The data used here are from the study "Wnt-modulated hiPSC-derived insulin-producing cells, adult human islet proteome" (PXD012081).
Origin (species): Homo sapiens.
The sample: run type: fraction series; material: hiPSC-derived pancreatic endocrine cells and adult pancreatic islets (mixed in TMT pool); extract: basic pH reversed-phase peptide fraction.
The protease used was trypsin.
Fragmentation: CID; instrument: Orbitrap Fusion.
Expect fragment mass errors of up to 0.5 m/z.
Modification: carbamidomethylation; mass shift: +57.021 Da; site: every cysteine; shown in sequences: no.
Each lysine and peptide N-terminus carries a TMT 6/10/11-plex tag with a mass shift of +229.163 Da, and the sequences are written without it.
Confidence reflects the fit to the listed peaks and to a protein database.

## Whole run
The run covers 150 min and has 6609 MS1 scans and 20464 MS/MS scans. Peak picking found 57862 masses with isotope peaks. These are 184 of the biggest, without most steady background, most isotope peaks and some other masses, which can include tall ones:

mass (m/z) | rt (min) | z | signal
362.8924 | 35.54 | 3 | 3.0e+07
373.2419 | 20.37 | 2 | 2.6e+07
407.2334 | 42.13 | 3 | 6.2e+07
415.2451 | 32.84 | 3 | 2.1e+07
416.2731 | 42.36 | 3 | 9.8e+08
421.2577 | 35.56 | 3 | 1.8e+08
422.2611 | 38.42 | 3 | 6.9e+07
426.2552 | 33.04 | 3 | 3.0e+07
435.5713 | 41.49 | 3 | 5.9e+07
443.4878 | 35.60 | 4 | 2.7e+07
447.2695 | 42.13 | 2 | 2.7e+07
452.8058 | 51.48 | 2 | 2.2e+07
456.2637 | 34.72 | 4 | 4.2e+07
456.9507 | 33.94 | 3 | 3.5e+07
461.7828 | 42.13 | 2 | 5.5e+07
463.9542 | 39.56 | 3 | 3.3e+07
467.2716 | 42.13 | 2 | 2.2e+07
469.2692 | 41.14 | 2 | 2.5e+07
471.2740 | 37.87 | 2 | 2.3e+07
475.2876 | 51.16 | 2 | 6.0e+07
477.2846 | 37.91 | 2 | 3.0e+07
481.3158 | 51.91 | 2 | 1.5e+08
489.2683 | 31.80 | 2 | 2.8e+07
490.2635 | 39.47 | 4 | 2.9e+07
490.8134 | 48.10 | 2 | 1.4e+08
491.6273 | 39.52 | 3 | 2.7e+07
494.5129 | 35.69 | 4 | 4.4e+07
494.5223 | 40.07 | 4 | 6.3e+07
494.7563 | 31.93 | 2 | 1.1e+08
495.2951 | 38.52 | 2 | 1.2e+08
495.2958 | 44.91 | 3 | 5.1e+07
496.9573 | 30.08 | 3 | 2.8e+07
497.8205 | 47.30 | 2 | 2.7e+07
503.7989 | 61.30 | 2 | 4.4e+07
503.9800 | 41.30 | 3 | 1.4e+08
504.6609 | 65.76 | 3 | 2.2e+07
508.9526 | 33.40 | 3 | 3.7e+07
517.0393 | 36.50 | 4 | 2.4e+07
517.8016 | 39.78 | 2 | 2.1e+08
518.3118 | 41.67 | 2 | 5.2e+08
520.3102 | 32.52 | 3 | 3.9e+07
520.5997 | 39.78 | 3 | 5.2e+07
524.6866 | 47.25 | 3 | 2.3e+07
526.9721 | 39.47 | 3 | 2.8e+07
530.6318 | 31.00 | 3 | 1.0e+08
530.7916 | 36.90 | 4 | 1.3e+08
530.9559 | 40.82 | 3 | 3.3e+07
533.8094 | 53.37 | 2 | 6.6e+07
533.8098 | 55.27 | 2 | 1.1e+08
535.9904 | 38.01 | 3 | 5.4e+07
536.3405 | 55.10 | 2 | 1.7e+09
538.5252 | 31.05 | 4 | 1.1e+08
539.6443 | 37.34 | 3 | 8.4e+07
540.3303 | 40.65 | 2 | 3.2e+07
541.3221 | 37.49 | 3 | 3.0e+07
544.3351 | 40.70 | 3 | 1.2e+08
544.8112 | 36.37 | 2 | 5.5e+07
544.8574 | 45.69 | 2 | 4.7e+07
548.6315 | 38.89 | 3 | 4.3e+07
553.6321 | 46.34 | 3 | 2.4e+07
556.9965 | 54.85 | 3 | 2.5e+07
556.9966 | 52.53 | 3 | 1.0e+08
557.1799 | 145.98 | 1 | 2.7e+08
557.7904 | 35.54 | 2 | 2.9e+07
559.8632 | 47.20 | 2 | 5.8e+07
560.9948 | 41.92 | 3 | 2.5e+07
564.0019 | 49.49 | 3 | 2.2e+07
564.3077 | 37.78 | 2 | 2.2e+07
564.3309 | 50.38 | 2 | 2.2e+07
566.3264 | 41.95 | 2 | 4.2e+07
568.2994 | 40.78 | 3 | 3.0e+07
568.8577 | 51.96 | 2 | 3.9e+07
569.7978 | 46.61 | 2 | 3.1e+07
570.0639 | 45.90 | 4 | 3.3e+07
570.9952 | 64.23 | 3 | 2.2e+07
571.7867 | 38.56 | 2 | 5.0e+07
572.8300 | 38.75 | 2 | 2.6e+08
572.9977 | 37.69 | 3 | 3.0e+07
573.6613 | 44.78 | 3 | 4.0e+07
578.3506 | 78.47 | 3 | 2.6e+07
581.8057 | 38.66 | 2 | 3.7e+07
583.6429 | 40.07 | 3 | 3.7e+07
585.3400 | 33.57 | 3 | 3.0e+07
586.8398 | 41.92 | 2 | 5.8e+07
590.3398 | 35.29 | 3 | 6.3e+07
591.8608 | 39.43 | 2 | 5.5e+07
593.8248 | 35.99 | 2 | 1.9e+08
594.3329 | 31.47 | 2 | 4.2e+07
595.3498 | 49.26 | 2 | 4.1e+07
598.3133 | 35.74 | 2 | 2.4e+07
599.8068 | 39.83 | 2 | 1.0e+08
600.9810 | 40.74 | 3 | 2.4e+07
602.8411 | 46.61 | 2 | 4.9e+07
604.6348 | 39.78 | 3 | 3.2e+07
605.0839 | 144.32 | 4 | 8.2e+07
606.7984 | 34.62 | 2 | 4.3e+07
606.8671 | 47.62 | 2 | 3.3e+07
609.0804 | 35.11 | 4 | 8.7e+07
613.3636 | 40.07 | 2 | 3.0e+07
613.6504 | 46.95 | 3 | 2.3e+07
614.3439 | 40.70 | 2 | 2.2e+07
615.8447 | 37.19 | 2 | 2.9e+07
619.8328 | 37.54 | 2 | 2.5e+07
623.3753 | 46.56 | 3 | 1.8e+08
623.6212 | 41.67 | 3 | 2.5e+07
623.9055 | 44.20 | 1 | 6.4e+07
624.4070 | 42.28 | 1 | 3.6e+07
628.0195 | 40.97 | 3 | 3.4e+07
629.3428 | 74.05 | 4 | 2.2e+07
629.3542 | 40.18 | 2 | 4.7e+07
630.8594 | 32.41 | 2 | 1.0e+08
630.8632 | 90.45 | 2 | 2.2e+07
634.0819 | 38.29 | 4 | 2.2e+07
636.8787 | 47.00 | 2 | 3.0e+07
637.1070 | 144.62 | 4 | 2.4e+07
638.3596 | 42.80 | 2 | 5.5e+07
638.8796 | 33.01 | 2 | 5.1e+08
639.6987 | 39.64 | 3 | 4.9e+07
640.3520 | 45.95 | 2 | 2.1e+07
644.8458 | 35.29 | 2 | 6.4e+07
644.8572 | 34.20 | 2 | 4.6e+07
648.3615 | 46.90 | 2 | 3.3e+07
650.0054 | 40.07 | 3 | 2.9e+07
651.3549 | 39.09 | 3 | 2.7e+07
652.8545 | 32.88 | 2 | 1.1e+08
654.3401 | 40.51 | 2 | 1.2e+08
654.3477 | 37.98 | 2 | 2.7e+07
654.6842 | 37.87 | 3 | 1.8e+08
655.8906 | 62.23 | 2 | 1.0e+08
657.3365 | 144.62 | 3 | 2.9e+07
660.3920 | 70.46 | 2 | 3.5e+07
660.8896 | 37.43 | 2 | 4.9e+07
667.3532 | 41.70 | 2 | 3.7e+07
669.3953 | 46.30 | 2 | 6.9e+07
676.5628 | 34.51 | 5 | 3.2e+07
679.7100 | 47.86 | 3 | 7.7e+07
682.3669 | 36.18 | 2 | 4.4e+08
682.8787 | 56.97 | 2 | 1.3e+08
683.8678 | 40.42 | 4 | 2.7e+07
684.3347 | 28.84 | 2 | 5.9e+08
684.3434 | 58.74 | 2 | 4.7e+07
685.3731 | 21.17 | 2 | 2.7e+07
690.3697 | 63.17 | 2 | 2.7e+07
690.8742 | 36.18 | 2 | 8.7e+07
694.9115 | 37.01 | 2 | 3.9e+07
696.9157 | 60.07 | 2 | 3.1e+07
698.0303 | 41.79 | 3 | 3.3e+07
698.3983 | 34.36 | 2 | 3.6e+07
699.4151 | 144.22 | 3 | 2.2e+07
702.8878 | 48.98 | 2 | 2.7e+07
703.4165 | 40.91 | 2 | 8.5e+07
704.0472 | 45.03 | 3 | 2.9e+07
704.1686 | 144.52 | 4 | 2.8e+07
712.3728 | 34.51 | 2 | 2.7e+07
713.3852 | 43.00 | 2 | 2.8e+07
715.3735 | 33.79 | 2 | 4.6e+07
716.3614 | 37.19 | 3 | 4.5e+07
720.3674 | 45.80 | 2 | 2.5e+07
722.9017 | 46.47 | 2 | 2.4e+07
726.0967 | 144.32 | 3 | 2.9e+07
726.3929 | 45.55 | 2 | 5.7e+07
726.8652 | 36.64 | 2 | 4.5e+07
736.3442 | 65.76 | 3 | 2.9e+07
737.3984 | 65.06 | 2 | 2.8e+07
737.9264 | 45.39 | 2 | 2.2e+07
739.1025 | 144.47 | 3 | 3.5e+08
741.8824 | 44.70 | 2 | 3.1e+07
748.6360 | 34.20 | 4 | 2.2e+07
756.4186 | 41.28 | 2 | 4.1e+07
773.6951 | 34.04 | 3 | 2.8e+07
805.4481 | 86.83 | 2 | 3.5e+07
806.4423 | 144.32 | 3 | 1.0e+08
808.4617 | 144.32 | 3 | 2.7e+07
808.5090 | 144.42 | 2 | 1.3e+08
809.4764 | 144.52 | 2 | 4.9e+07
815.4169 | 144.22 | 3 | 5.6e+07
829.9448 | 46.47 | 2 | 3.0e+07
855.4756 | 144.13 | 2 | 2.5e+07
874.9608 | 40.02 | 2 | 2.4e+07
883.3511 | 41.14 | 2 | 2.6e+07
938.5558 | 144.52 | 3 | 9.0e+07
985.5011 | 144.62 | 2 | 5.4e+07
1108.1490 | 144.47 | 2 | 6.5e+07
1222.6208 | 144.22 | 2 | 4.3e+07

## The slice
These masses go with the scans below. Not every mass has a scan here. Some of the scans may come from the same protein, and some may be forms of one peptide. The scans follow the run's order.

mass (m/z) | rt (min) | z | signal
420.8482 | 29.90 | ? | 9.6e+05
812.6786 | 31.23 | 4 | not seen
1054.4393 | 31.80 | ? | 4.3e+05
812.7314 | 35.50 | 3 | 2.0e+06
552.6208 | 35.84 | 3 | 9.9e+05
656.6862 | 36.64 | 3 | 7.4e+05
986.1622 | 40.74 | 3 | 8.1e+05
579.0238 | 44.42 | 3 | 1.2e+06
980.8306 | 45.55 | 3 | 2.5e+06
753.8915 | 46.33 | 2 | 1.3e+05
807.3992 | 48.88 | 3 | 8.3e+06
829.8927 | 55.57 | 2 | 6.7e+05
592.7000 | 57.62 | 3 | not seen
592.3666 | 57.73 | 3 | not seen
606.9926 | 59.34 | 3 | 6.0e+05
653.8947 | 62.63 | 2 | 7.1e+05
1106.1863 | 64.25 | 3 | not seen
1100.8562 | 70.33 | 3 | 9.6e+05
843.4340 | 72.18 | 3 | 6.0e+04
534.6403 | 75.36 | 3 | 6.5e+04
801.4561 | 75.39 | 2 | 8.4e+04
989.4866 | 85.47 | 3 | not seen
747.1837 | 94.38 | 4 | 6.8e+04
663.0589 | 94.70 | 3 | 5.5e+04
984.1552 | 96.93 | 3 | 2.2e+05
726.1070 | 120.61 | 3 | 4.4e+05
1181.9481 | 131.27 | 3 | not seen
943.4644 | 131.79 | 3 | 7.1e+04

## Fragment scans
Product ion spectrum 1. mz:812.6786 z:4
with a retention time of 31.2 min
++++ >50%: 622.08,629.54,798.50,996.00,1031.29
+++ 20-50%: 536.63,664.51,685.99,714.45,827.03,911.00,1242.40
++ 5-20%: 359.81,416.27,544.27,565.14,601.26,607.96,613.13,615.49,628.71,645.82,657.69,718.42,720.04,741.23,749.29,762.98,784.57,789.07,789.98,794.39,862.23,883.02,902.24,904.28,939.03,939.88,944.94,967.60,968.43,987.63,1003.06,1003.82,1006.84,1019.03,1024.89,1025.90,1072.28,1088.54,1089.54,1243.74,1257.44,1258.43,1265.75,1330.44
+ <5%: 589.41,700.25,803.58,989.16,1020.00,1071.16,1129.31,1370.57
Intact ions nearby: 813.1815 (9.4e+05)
Peptide call: GEQGP(ox)KGEP(ox)GPAGPQGAP(ox)GPAGEEGKR
Confidence: low, 60%
Labelled peaks:
536.63	y8++ or b6++
544.27	b3
565.14	y9++ or b7++
589.41	y3
601.26	b4
622.08	y10++
629.54	b8++
664.51	y19+++
685.99	b9++ or y12++
700.25	y4-H2O
714.45	b10++
718.42	y4
762.98	b11++
798.50	y14++ or b12++
827.03	y15++ or b13++
862.23	y16++
904.28	y6
911.00	y17++
944.94	y25+++
968.43	b16++
996.00	y19++
1003.82	b17++
1072.28	y8
1088.54	b19++
1129.31	y9
1242.40	y10
1257.44	b8
1258.43	b8 isotope
1265.75	b23++

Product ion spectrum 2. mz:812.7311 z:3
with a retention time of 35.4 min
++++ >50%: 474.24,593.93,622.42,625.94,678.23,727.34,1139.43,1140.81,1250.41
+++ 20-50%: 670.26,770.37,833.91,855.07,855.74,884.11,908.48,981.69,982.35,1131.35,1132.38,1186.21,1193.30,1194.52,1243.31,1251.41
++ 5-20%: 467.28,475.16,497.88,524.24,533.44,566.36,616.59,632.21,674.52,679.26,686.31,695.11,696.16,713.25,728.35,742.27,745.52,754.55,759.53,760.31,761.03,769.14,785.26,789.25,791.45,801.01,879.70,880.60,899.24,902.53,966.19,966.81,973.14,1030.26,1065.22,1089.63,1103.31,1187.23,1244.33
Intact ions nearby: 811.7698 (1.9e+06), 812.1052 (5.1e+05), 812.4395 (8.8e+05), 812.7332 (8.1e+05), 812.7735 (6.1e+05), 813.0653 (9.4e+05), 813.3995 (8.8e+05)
Peptide call: GASGPAGPP(ox)GAQGPP(ox)GLQGM(ox)P(ox)GER
Confidence: very low, 35%
Labelled peaks:
474.24	y4
475.16	y4 isotope
593.93	y11++
622.42	y12++
625.94	b13++
670.26	b6
674.52	b14++
678.23	y6
679.26	y6 isotope
686.31	y13++
727.34	b7
728.35	b7 isotope
759.53	b16++
789.25	y7-NH3
855.74	y17++
884.11	y18++
899.24	b19-H2O++
908.48	b19++
973.14	b20-H2O++
981.69	b20++
1065.22	b11
1131.35	b23++
1186.21	y11
1187.23	y11 isotope
1193.30	b12
1243.31	y12
1244.33	y12 isotope
1250.41	b13
1251.41	b13 isotope

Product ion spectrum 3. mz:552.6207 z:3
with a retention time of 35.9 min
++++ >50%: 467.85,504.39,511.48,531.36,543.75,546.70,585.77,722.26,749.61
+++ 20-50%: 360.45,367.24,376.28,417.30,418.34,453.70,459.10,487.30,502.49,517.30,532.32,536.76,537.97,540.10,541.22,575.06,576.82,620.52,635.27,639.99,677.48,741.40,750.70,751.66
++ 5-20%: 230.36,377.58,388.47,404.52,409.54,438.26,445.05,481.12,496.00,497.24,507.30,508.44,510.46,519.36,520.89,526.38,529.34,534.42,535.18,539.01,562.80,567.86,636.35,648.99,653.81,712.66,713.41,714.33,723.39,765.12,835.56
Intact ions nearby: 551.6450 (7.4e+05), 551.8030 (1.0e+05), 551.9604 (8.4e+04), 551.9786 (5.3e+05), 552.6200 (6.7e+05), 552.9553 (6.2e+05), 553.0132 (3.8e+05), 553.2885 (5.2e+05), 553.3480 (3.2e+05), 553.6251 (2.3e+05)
Peptide call: RGAFSSVSMSGGAGR
Confidence: high, 99%
Labelled peaks:
417.30	y5
418.34	b6++
467.85	b7++
504.39	y6
511.48	b8++
546.70	precursor-H2O+++
576.82	b9++
620.52	b10++
635.27	y7
636.35	y7 isotope
648.99	b11++
677.48	b12++
722.26	y8
723.39	y8 isotope
741.40	b14++
835.56	b6

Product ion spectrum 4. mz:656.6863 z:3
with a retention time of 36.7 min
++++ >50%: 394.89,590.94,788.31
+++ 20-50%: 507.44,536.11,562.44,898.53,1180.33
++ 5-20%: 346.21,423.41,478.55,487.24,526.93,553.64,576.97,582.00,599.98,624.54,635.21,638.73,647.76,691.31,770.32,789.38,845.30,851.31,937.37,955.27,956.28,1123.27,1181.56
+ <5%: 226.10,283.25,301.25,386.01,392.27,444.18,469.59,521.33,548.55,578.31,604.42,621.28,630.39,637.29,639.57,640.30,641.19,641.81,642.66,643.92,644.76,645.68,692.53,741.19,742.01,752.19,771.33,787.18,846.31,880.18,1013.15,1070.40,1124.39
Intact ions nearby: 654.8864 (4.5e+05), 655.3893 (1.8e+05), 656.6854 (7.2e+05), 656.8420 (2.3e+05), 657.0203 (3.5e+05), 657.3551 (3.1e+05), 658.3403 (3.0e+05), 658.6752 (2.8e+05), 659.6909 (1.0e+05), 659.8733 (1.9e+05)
Peptide call: AGEP(ox)GLQGPAGP(ox)P(ox)GEK
Confidence: low, 60%
Labelled peaks:
301.25	b1
394.89	y5++
423.41	y6++
478.55	b8++
487.24	b3 or y2-H2O
507.44	y8++
526.93	b9++ or y9-H2O++
536.11	y9++
553.64	b10-H2O++ or b10-NH3++
562.44	b10++ or y3
590.94	b11++
599.98	y10++
741.19	y13++
770.32	b6
788.31	y5
789.38	y5 isotope
845.30	y6
846.31	y6 isotope
898.53	b7
937.37	b8-H2O
955.27	b8
956.28	b8 isotope
1070.40	y9
1180.33	b11

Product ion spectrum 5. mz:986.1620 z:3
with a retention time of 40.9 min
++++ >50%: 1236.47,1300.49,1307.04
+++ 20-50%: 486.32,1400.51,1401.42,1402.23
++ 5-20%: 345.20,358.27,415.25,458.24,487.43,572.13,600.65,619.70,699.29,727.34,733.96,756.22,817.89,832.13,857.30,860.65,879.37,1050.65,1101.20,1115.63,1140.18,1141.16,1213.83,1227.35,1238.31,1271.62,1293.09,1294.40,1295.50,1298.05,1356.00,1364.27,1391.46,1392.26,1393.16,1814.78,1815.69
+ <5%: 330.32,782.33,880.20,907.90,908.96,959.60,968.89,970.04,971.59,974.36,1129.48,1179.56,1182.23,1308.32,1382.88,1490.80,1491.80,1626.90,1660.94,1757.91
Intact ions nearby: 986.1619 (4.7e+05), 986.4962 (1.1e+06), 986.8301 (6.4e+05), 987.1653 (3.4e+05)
Peptide call: QGAP(ox)GASGDRGPP(ox)GPVGPP(ox)GLTGPAGEP(ox)GR
Confidence: medium, 65%
Runners-up: QGAP(ox)GASGDRGP(ox)PGPVGPP(ox)GLTGPAGEP(ox)GR [very low, 5%]
Labelled peaks, taking the likeliest candidate:
330.32	a1
345.20	y3
358.27	b1
415.25	b2
458.24	a3
486.32	b3
487.43	b3 isotope
572.13	b10++
699.29	y7
727.34	b6
733.96	b14++
756.22	y8
782.33	b15++
832.13	b16++
857.30	y9
860.65	b17++
879.37	y19++
907.90	y20++
908.96	b18++
1050.65	b21++
1101.20	b22++
1115.63	y24++
1129.48	b23++
1179.56	y26++
1213.83	b25++
1236.47	y27++
1271.62	y28++
1300.49	y29++
1307.04	b27++
1382.88	b29-H2O++
1490.80	y16
1491.80	y16 isotope
1660.94	y18
1757.91	y19
1814.78	y20
1815.69	y20 isotope

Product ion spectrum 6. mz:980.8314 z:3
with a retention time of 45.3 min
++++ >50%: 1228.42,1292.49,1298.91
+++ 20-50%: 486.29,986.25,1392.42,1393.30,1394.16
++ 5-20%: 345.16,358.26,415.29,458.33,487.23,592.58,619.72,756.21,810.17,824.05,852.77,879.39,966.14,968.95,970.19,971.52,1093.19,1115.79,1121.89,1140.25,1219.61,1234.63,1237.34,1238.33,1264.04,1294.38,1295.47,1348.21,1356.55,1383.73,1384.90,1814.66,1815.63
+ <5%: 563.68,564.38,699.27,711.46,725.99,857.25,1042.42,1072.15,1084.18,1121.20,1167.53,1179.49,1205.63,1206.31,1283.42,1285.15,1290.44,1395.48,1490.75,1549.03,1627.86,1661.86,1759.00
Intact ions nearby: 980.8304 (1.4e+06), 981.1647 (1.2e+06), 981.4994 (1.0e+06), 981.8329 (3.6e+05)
Peptide call: QGAPGASGDRGPP(ox)GPVGPP(ox)GLTGPAGEP(ox)GR
Confidence: low, 60%
Runners-up: QGAPGASGDRGP(ox)PGPVGPP(ox)GLTGPAGEP(ox)GR [very low, 10%]
Labelled peaks, taking the likeliest candidate:
345.16	y3
415.29	b2
563.68	b10++
699.27	y7
756.21	y8
824.05	b16++
852.77	b17++
857.25	y9
879.39	y19++
970.19	y10 or b9
986.25	y21++ or b20++
1042.42	b21++
1115.79	y24++
1121.20	b23++
1140.25	y12
1179.49	y26++
1205.63	b25++
1228.42	y27++
1237.34	y13
1238.33	y13 isotope
1292.49	y29++
1294.38	y14
1295.47	y14 isotope
1298.91	b27++
1383.73	b29++
1393.30	y15 or b13
1814.66	y20
1815.63	y20 isotope

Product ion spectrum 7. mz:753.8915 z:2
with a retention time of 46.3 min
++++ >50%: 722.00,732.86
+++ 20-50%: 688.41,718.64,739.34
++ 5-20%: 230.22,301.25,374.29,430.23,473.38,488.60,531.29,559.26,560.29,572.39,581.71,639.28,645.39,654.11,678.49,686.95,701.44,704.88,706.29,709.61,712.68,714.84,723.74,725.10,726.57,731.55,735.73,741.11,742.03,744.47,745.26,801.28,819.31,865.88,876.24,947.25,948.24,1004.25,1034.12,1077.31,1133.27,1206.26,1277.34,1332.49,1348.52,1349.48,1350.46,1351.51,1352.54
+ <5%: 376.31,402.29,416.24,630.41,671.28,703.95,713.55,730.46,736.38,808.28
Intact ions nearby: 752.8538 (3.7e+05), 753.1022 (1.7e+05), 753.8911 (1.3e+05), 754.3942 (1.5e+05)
Peptide call: AEEFIGAGEQAR
Confidence: high, 99%
Labelled peaks:
301.25	b1
374.29	y3
402.29	a2
430.23	b2
531.29	a3
559.26	b3
671.28	y7-NH3
688.41	y7 or b4-H2O
706.29	b4
801.28	y8 or b5-H2O
819.31	b5
876.24	b6
947.25	b7
948.24	y9
1004.25	b8
1077.31	y10
1133.27	b9
1206.26	y11
1332.49	b11

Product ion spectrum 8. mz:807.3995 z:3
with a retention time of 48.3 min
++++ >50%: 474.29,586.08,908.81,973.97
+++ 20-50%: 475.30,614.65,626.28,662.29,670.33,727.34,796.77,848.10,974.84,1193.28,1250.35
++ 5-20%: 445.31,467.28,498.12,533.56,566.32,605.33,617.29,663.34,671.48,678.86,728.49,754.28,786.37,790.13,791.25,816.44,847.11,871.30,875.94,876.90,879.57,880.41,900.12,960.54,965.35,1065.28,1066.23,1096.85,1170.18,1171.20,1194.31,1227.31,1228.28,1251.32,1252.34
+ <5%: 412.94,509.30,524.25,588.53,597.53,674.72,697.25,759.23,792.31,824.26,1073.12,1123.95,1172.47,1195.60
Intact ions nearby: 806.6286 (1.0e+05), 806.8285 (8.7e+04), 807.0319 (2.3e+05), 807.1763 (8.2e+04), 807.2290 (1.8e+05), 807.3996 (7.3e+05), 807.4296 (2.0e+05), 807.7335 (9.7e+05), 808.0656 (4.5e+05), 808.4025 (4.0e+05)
Peptide call: GASGPAGPP(ox)GAQGPP(ox)GLQGMP(ox)GER
Confidence: medium, 70%
Labelled peaks:
445.31	b3
474.29	y4
475.30	y4 isotope
614.65	y12++
626.28	b13++
662.29	y6
663.34	y6 isotope
670.33	b6
671.48	b6 isotope
727.34	b7
728.49	b7 isotope
759.23	b16++
790.13	y7
791.25	y7 isotope
824.26	b8
847.11	y17++
875.94	y18++
880.41	b18++
908.81	b19++
973.97	b20++
1065.28	b11
1066.23	b11 isotope
1227.31	y12
1228.28	y12 isotope
1250.35	b13
1251.32	b13 isotope

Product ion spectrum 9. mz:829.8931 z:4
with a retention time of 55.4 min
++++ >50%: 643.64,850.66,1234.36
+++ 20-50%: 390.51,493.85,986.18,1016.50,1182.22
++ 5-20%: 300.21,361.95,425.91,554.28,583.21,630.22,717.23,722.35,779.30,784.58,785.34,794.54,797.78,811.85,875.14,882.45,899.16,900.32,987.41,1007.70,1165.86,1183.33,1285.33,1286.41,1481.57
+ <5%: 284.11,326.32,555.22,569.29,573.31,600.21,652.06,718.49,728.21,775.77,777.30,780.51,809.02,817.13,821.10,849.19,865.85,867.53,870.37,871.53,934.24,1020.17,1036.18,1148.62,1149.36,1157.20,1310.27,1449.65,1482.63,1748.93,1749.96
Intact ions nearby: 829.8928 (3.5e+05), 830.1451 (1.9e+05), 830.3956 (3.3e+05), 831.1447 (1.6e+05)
Peptide call: GPP(ox)GPAGAP(ox)GPQGFQGNPGEP(ox)GEP(ox)GVSGPM(ox)GPR
Confidence: very low, 35%
Labelled peaks:
361.95	b6++
425.91	b8++
493.85	y10++
554.28	b4
573.31	y5
630.22	y6
643.64	y13++
717.23	y7
722.35	b6
775.77	y16-H2O++
779.30	b7
785.34	y16++
809.02	b16-H2O++
850.66	b8
865.85	b17-H2O++
870.37	y18++
875.14	b17++
934.24	y19++
986.18	y10
1007.70	y20++ or b20-H2O++
1016.50	b20++
1165.86	b23++
1234.36	y25++
1285.33	y13
1286.41	y13 isotope
1449.65	b14
1748.93	b17
1749.96	b17 isotope

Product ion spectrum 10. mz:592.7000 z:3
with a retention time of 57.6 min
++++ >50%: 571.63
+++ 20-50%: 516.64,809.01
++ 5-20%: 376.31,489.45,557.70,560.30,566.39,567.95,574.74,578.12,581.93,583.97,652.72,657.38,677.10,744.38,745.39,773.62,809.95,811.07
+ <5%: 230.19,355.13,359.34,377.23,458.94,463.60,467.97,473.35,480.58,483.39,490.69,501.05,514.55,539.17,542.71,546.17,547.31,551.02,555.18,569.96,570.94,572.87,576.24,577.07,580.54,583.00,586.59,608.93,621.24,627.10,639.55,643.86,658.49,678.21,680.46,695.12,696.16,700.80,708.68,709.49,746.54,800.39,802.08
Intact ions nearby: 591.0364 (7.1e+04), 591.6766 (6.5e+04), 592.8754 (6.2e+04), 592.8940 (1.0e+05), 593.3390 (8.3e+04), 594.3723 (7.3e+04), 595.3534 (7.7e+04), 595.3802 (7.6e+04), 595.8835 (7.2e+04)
Peptide call: ELSKDSPALK with an M+1 precursor
Confidence: high, 99%
Labelled peaks:
376.31	y1
377.23	y1 isotope
489.45	y2
516.64	b5++
560.30	y3
657.38	y4
658.49	y4 isotope
744.38	y5
745.39	y5 isotope

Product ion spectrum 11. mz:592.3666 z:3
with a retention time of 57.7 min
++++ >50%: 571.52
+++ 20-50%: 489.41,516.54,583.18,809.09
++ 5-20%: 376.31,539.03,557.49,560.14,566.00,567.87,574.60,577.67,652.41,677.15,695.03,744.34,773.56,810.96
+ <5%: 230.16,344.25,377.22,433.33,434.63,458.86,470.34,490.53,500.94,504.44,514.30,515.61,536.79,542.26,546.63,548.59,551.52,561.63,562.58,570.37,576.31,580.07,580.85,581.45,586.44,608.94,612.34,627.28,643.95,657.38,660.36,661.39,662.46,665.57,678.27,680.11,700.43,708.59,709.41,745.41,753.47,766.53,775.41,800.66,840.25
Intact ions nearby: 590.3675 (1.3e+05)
Peptide call: ELSKDSPALK
Confidence: high, 99%
Labelled peaks:
376.31	y1
377.22	y1 isotope
489.41	y2
490.53	y2 isotope
516.54	b5++
560.14	y3 or b6++
657.38	y4
744.34	y5
745.41	y5 isotope

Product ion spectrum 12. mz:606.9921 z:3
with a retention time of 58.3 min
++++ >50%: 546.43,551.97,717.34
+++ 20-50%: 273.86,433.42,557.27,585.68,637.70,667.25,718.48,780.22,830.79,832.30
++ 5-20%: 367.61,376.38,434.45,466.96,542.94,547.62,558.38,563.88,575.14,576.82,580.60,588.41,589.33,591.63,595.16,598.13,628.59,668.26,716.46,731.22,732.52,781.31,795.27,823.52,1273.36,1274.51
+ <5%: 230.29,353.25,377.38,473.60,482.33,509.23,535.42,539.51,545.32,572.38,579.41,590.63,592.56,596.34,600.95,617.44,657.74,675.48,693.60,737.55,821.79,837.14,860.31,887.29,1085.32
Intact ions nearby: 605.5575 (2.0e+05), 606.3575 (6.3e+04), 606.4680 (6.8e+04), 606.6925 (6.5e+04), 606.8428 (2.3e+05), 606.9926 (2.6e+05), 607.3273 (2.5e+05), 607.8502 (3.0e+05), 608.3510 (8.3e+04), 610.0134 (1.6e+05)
Peptide call: GFP(ox)GLP(ox)GP(ox)SGEP(ox)GK
Confidence: medium, 65%
Labelled peaks:
273.86	y3++
376.38	y1
377.38	y1 isotope
433.42	y2
466.96	y7++
535.42	b9-H2O++
546.43	y3
547.62	y3 isotope
551.97	y9++
637.70	b11++
675.48	y4
693.60	y12++
717.34	b5
718.48	b5 isotope
732.52	y5
830.79	b6

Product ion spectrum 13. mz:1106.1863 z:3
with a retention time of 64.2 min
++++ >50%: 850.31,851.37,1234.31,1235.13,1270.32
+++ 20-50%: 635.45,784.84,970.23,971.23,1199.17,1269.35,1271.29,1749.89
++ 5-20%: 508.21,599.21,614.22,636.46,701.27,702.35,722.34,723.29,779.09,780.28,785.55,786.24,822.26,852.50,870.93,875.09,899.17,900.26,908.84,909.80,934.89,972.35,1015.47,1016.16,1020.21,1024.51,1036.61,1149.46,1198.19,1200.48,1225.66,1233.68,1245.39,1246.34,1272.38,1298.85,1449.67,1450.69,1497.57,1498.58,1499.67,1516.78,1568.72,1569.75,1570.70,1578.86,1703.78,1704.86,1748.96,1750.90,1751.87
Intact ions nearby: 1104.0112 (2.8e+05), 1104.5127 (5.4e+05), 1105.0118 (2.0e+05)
Peptide call: GPP(ox)GPAGAP(ox)GPQGFQGNP(ox)GEP(ox)GEP(ox)GVSGPMGPR
Confidence: very low, 35%
Labelled peaks:
614.22	y6
635.45	y13++
701.27	y7
702.35	y7 isotope
722.34	b6
723.29	b6 isotope
784.84	y16++
850.31	b8
851.37	b8 isotope
875.09	b17++
970.23	y10
971.23	y10 isotope
1015.47	b20-H2O++
1024.51	b20++
1036.61	y21++
1234.31	y25++
1245.39	b12
1269.35	y13 or y26++
1449.67	b14
1568.72	y16
1748.96	b17

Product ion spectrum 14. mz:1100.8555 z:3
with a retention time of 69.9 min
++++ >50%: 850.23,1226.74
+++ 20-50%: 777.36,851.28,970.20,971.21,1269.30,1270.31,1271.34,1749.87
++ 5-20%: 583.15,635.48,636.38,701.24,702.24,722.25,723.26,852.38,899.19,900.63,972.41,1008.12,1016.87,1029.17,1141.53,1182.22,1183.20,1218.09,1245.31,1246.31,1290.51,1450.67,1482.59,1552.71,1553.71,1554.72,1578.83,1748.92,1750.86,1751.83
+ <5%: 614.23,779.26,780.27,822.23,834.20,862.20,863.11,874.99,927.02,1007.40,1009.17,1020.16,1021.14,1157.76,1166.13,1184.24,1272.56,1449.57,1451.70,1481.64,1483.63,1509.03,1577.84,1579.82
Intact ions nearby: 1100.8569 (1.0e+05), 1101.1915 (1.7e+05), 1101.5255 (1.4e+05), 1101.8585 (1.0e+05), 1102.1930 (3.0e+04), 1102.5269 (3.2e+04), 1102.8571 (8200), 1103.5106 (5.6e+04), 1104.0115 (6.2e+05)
Peptide call: GPP(ox)GPAGAP(ox)GPQGFQGNPGEP(ox)GEP(ox)GVSGPMGPR
Confidence: very low, 35%
Labelled peaks:
614.23	y6
635.48	y13++
701.24	y7
722.25	b6
779.26	b7
850.23	b8
851.28	b8 isotope
862.20	y18++
874.99	b17++
970.20	y10
1007.40	b20-H2O++
1016.87	b20++
1166.13	b23++
1245.31	b12
1269.30	y13
1290.51	y27++
1449.57	b14
1552.71	y16
1748.92	b17

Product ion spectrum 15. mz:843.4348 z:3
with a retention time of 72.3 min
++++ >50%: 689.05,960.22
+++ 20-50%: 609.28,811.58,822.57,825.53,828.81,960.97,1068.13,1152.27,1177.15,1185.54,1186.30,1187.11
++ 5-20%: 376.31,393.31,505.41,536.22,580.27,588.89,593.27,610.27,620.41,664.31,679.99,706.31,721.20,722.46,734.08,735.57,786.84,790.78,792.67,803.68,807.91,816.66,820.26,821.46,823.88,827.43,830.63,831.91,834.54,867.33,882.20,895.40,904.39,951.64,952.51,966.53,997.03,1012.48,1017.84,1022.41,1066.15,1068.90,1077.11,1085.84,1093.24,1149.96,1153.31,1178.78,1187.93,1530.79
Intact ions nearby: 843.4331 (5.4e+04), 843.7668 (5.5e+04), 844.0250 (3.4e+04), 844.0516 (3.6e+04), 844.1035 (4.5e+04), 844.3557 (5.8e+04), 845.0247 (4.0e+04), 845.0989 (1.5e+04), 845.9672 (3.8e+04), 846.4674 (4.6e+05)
Peptide call: YTDLNSNDVTGLRESEEK
Confidence: high, 99%
Labelled peaks:
376.31	y1
393.31	b1
505.41	y2
536.22	y12+++
588.89	y8++
609.28	b3
610.27	b3 isotope
679.99	y10-H2O++
689.05	y10++
721.20	y4
722.46	b4
803.68	y12++
904.39	b14++ or y14++
951.64	y15-H2O++
960.22	y15++
1012.48	b16++
1017.84	y16++
1077.11	b17++
1152.27	b8
1153.31	b8 isotope

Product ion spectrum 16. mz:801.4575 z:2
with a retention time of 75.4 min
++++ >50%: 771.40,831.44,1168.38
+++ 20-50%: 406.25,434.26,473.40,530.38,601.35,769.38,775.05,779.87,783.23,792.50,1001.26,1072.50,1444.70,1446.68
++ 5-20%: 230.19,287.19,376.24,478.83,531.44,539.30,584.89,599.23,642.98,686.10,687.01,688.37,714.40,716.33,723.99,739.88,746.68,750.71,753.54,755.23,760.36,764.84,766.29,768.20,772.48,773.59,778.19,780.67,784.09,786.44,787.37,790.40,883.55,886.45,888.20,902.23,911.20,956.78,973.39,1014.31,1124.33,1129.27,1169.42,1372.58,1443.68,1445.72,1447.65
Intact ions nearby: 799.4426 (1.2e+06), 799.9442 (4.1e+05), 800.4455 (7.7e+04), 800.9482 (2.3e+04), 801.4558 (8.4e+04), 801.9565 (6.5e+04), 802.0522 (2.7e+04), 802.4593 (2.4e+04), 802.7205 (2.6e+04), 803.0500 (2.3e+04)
Peptide call: GFPGQDGLAGPK
Confidence: high, 99%
Labelled peaks:
287.19	b1
376.24	y1
406.25	a2
434.26	b2
473.40	y2
530.38	y3
584.89	y10++
601.35	y4
688.37	a5
714.40	y5
716.33	b5
771.40	y6
772.48	y6 isotope
792.50	precursor-H2O++
831.44	b6
886.45	y7
888.20	b7
1001.26	b8
1072.50	b9
1168.38	y10
1169.42	y10 isotope

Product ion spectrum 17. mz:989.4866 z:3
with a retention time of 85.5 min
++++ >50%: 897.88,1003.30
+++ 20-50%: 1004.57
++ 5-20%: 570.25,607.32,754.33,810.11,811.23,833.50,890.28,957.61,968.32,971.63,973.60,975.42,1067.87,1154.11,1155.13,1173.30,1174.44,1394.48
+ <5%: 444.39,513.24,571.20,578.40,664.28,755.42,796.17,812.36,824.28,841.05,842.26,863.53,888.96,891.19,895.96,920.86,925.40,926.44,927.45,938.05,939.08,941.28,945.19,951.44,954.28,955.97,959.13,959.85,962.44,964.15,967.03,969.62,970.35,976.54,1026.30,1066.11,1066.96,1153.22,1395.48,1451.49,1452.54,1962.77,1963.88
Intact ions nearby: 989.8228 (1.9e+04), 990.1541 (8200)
Peptide call: GFTGLQGLP(ox)GP(ox)P(ox)GPSGDQGASGP(ox)AGPSGPR
Confidence: very low, 30%
Runners-up: GFTGLQGLP(ox)GPP(ox)GP(ox)SGDQGASGP(ox)AGPSGPR [very low, 5%]
Labelled peaks, taking the likeliest candidate:
513.24	y5
570.25	y6
571.20	y6 isotope
754.33	y8
755.42	y8 isotope
811.23	y9
812.36	y9 isotope
833.50	b6
890.28	b7
891.19	b7 isotope
897.88	b17-H2O++ or y20++
951.44	y11-H2O
973.60	y22-H2O++ or y22-NH3++
975.42	a8
1003.30	b8
1026.30	y12
1173.30	b10

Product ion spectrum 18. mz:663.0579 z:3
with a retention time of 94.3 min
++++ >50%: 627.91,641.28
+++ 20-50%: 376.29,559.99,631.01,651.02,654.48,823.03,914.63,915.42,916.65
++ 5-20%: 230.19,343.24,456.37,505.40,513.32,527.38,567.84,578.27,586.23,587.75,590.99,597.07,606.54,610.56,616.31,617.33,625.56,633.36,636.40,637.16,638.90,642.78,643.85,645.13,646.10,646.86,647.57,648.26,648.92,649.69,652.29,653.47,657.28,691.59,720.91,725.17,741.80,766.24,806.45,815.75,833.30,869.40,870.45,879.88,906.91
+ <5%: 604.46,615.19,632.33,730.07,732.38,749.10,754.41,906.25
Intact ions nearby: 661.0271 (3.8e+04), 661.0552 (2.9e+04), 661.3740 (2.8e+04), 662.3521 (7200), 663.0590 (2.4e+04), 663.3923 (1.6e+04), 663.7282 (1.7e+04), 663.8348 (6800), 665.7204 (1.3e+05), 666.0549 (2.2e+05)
Peptide call: ILANLDRETVQEK
Confidence: high, 99%
Labelled peaks:
343.24	b1
376.29	y1
456.37	b2
513.32	b7++
527.38	b3
559.99	y7++
616.31	y3-NH3
617.33	y8++
627.91	b9++
633.36	y3
641.28	b4
732.38	y4
754.41	b5
766.24	y11++
806.45	b12++
823.03	y12++
833.30	y5
869.40	b6
870.45	b6 isotope

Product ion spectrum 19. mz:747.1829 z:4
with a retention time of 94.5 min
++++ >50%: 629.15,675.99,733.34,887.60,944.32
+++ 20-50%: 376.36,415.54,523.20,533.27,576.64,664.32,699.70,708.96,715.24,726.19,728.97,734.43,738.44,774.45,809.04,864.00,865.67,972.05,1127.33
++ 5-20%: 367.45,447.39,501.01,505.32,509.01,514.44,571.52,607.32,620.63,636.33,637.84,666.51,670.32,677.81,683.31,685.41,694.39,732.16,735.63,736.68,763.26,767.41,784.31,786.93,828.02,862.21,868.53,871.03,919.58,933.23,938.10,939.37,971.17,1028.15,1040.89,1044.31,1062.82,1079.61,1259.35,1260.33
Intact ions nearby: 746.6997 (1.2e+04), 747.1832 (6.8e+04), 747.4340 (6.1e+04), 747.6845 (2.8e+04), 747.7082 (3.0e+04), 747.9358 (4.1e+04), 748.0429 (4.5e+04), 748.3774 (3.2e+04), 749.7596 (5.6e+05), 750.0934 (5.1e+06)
Peptide call: KLETNPDIKPSNVEPMEK
Confidence: high, 99%
Labelled peaks:
367.45	y4++
376.36	y1
415.54	b3++
505.32	y2
523.20	b5++
571.52	b6++ or y11-H2O+++
576.64	b9+++
629.15	b7++
636.33	y3
675.99	b12+++
685.41	b8++
708.96	b13+++
733.34	y4
734.43	y4 isotope
784.31	b15+++
809.04	y10++
828.02	b16+++
864.00	b9++
865.67	y11++
871.03	b17+++
1062.82	b13++
1127.33	b14++

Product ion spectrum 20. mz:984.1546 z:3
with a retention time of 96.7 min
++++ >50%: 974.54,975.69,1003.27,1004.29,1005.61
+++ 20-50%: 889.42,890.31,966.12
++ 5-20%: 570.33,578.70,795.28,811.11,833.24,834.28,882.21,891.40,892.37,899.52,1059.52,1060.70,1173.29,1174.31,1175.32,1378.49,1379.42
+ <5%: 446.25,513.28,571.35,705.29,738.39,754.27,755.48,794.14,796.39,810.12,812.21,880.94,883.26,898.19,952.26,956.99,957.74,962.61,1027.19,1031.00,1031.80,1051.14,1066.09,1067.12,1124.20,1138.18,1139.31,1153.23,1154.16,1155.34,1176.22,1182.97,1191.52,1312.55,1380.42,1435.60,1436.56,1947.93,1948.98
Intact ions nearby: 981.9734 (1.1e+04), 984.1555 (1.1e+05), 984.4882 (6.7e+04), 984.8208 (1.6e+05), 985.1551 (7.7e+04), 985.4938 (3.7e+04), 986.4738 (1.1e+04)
Peptide call: GFTGLQGLP(ox)GPP(ox)GPSGDQGASGP(ox)AGPSGPR
Confidence: very low, 30%
Runners-up: GFTGLQGLP(ox)GPP(ox)GP(ox)SGDQGASGPAGPSGPR [very low, 5%]
Labelled peaks, taking the likeliest candidate:
570.33	y6
571.35	y6 isotope
705.29	b5
754.27	y8
794.14	y9-NH3
811.11	y9
833.24	b6
889.42	y20++
890.31	b7
891.40	b7 isotope
898.19	y10
952.26	y11-NH3
966.12	y22-NH3++
974.54	y22++
1003.27	b8
1031.00	y23++
1059.52	y24++
1154.16	y13
1155.34	y13 isotope
1173.29	b10

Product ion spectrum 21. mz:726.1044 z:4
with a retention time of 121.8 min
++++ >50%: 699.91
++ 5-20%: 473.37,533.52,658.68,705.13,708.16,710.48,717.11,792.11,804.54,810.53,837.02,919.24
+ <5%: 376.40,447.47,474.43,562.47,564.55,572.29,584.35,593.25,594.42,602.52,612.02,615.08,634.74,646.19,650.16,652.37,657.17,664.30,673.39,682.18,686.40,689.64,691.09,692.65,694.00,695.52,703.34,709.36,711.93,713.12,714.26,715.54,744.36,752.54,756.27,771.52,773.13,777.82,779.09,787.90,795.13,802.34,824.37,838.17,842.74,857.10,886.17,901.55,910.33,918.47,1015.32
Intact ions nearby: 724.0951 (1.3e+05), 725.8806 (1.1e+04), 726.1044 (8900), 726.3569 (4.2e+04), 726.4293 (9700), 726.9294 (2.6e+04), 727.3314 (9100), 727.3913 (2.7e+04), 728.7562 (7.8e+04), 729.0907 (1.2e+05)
Peptide call: VFCNM(ox)ETGETCVYPNPANVPK
Confidence: fairly high, 90%
Labelled peaks:
376.40	y1
473.37	y2
474.43	y2 isotope
686.40	y4
708.16	b10++
795.13	y12++

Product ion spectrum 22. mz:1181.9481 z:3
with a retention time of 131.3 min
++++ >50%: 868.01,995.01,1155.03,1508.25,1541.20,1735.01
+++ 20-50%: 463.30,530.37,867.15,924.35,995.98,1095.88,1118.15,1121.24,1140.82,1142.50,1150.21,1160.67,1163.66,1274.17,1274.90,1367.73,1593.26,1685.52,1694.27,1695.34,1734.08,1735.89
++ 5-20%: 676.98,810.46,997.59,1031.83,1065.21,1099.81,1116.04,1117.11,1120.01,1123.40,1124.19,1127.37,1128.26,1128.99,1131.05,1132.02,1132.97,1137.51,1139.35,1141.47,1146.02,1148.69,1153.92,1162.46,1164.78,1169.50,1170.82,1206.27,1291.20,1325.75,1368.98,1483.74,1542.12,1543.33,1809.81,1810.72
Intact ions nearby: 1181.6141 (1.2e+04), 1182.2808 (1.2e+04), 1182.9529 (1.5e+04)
Peptide call: EYASEGEPLFAGGSAIPKEEN(deam)LSEDSK with an M+1 precursor
Confidence: low, 40%
Runners-up: EYASEGEPLFAGGSAIPKEENLSEDSK with an M+2 precursor [very low, 30%]
Labelled peaks, taking the likeliest candidate:
463.30	y2
868.01	y11++
924.35	y12++
1031.83	y15++
1095.88	y17++
1160.67	y18-H2O++
1169.50	y18++
1274.90	y20++
1367.73	y22++
1541.20	b25++
1593.26	y26++
1735.01	y11
1735.89	y11 isotope

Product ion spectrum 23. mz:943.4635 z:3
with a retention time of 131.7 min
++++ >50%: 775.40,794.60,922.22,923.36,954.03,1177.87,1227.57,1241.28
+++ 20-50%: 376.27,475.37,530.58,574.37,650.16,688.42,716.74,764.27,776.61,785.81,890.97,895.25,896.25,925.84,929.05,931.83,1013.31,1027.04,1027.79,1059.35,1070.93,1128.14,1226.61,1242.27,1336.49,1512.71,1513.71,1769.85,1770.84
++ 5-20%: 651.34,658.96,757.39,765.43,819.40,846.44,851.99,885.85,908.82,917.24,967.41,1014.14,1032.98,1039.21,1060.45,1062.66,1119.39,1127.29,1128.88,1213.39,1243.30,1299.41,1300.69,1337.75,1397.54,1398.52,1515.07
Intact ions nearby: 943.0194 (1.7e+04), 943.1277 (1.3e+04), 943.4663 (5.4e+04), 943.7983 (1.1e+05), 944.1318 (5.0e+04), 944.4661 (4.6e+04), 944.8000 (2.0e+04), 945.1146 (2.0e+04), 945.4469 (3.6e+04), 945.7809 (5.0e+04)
Peptide call: FCNIMGSSN(deam)GVDQEHFSNVVK
Confidence: fairly high, 95%
Labelled peaks:
376.27	y1
475.37	y2
574.37	y3
650.16	b10++
658.96	y9++
688.42	y4
716.74	y10++
764.27	b4
765.43	b4 isotope
775.40	y5
794.60	y12++
851.99	y13++
885.85	b14++
895.25	b5 or y14++
922.22	y6
923.36	y6 isotope
954.03	b15++
967.41	y16++
1027.79	b16++
1032.98	y17++
1039.21	b7
1059.35	y7
1060.45	y7 isotope
1070.93	b17++
1119.39	b18-NH3++ or b18-H2O++
1128.14	b18++
1177.87	b19++
1213.39	a9
1226.61	y20++
1241.28	b9
1242.27	b9 isotope
1397.54	b11
1398.52	b11 isotope
1512.71	b12
1513.71	b12 isotope
1769.85	b14
1770.84	b14 isotope

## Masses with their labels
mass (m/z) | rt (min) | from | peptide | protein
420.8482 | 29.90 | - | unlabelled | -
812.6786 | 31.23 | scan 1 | GEQGP(ox)KGEP(ox)GPAGPQGAP(ox)GPAGEEGKR (uncertain) | COL2A1, if the peptide is right
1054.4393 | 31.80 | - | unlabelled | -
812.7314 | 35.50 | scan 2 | GASGPAGPP(ox)GAQGPP(ox)GLQGM(ox)P(ox)GER (only a guess) | COL2A1, if the peptide is right
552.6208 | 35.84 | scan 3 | RGAFSSVSMSGGAGR | KRT4 (or a close relative), a contaminant
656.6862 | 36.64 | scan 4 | AGEP(ox)GLQGPAGP(ox)P(ox)GEK (uncertain) | COL2A1, if the peptide is right
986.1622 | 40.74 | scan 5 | QGAP(ox)GASGDRGPP(ox)GPVGPP(ox)GLTGPAGEP(ox)GR (uncertain) | COL2A1, if the peptide is right
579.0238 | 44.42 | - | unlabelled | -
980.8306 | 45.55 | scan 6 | QGAPGASGDRGPP(ox)GPVGPP(ox)GLTGPAGEP(ox)GR (uncertain) | COL2A1, if the peptide is right
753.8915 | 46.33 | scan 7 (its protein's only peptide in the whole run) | AEEFIGAGEQAR | CHPF2 (rests on one peptide)
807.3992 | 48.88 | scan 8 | GASGPAGPP(ox)GAQGPP(ox)GLQGMP(ox)GER (uncertain) | COL2A1, if the peptide is right
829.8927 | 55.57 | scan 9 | GPP(ox)GPAGAP(ox)GPQGFQGNPGEP(ox)GEP(ox)GVSGPM(ox)GPR (only a guess) | COL2A1, if the peptide is right
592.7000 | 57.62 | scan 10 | ELSKDSPALK with an M+1 precursor | SERAC1
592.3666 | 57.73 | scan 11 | ELSKDSPALK | SERAC1
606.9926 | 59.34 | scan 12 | GFP(ox)GLP(ox)GP(ox)SGEP(ox)GK (uncertain) | COL2A1 (or a close relative), if the peptide is right
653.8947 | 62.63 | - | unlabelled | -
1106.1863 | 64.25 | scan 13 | GPP(ox)GPAGAP(ox)GPQGFQGNP(ox)GEP(ox)GEP(ox)GVSGPMGPR (only a guess) | COL2A1, if the peptide is right
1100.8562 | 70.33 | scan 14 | GPP(ox)GPAGAP(ox)GPQGFQGNPGEP(ox)GEP(ox)GVSGPMGPR (only a guess) | COL2A1, if the peptide is right
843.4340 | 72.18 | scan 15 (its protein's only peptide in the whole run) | YTDLNSNDVTGLRESEEK | WTAP (rests on one peptide)
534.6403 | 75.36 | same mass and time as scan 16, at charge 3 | GFPGQDGLAGPK | COL2A1
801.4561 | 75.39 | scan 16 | GFPGQDGLAGPK | COL2A1
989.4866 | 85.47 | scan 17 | GFTGLQGLP(ox)GP(ox)P(ox)GPSGDQGASGP(ox)AGPSGPR (only a guess) | COL2A1, if the peptide is right
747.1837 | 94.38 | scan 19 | KLETNPDIKPSNVEPMEK | GNL3
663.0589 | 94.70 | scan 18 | ILANLDRETVQEK | SERAC1
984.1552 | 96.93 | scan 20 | GFTGLQGLP(ox)GPP(ox)GPSGDQGASGP(ox)AGPSGPR (only a guess) | COL2A1, if the peptide is right
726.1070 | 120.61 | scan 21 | VFCNM(ox)ETGETCVYPNPANVPK | COL2A1
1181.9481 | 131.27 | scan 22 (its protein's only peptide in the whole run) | EYASEGEPLFAGGSAIPKEEN(deam)LSEDSK with an M+1 precursor (only a guess) | SCML2, if the peptide is right (rests on one peptide)
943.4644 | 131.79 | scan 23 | FCNIMGSSN(deam)GVDQEHFSNVVK | TMOD3

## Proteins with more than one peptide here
- Scans 10, 11 and 18: 2 peptides of Protein SERAC1 (SERAC1, Q96JX3). These scans cover residues 362-374 and 558-567 of its 654 residues.
- Scans 16 and 21: 2 peptides of Collagen alpha-1(II) chain (COL2A1, P02458). These scans cover residues 516-527 and 1313-1333 of its 1487 residues. Scans 1, 2, 4, 5, 6, 8, 9, 12, 13, 14, 17 and 20 may belong here too.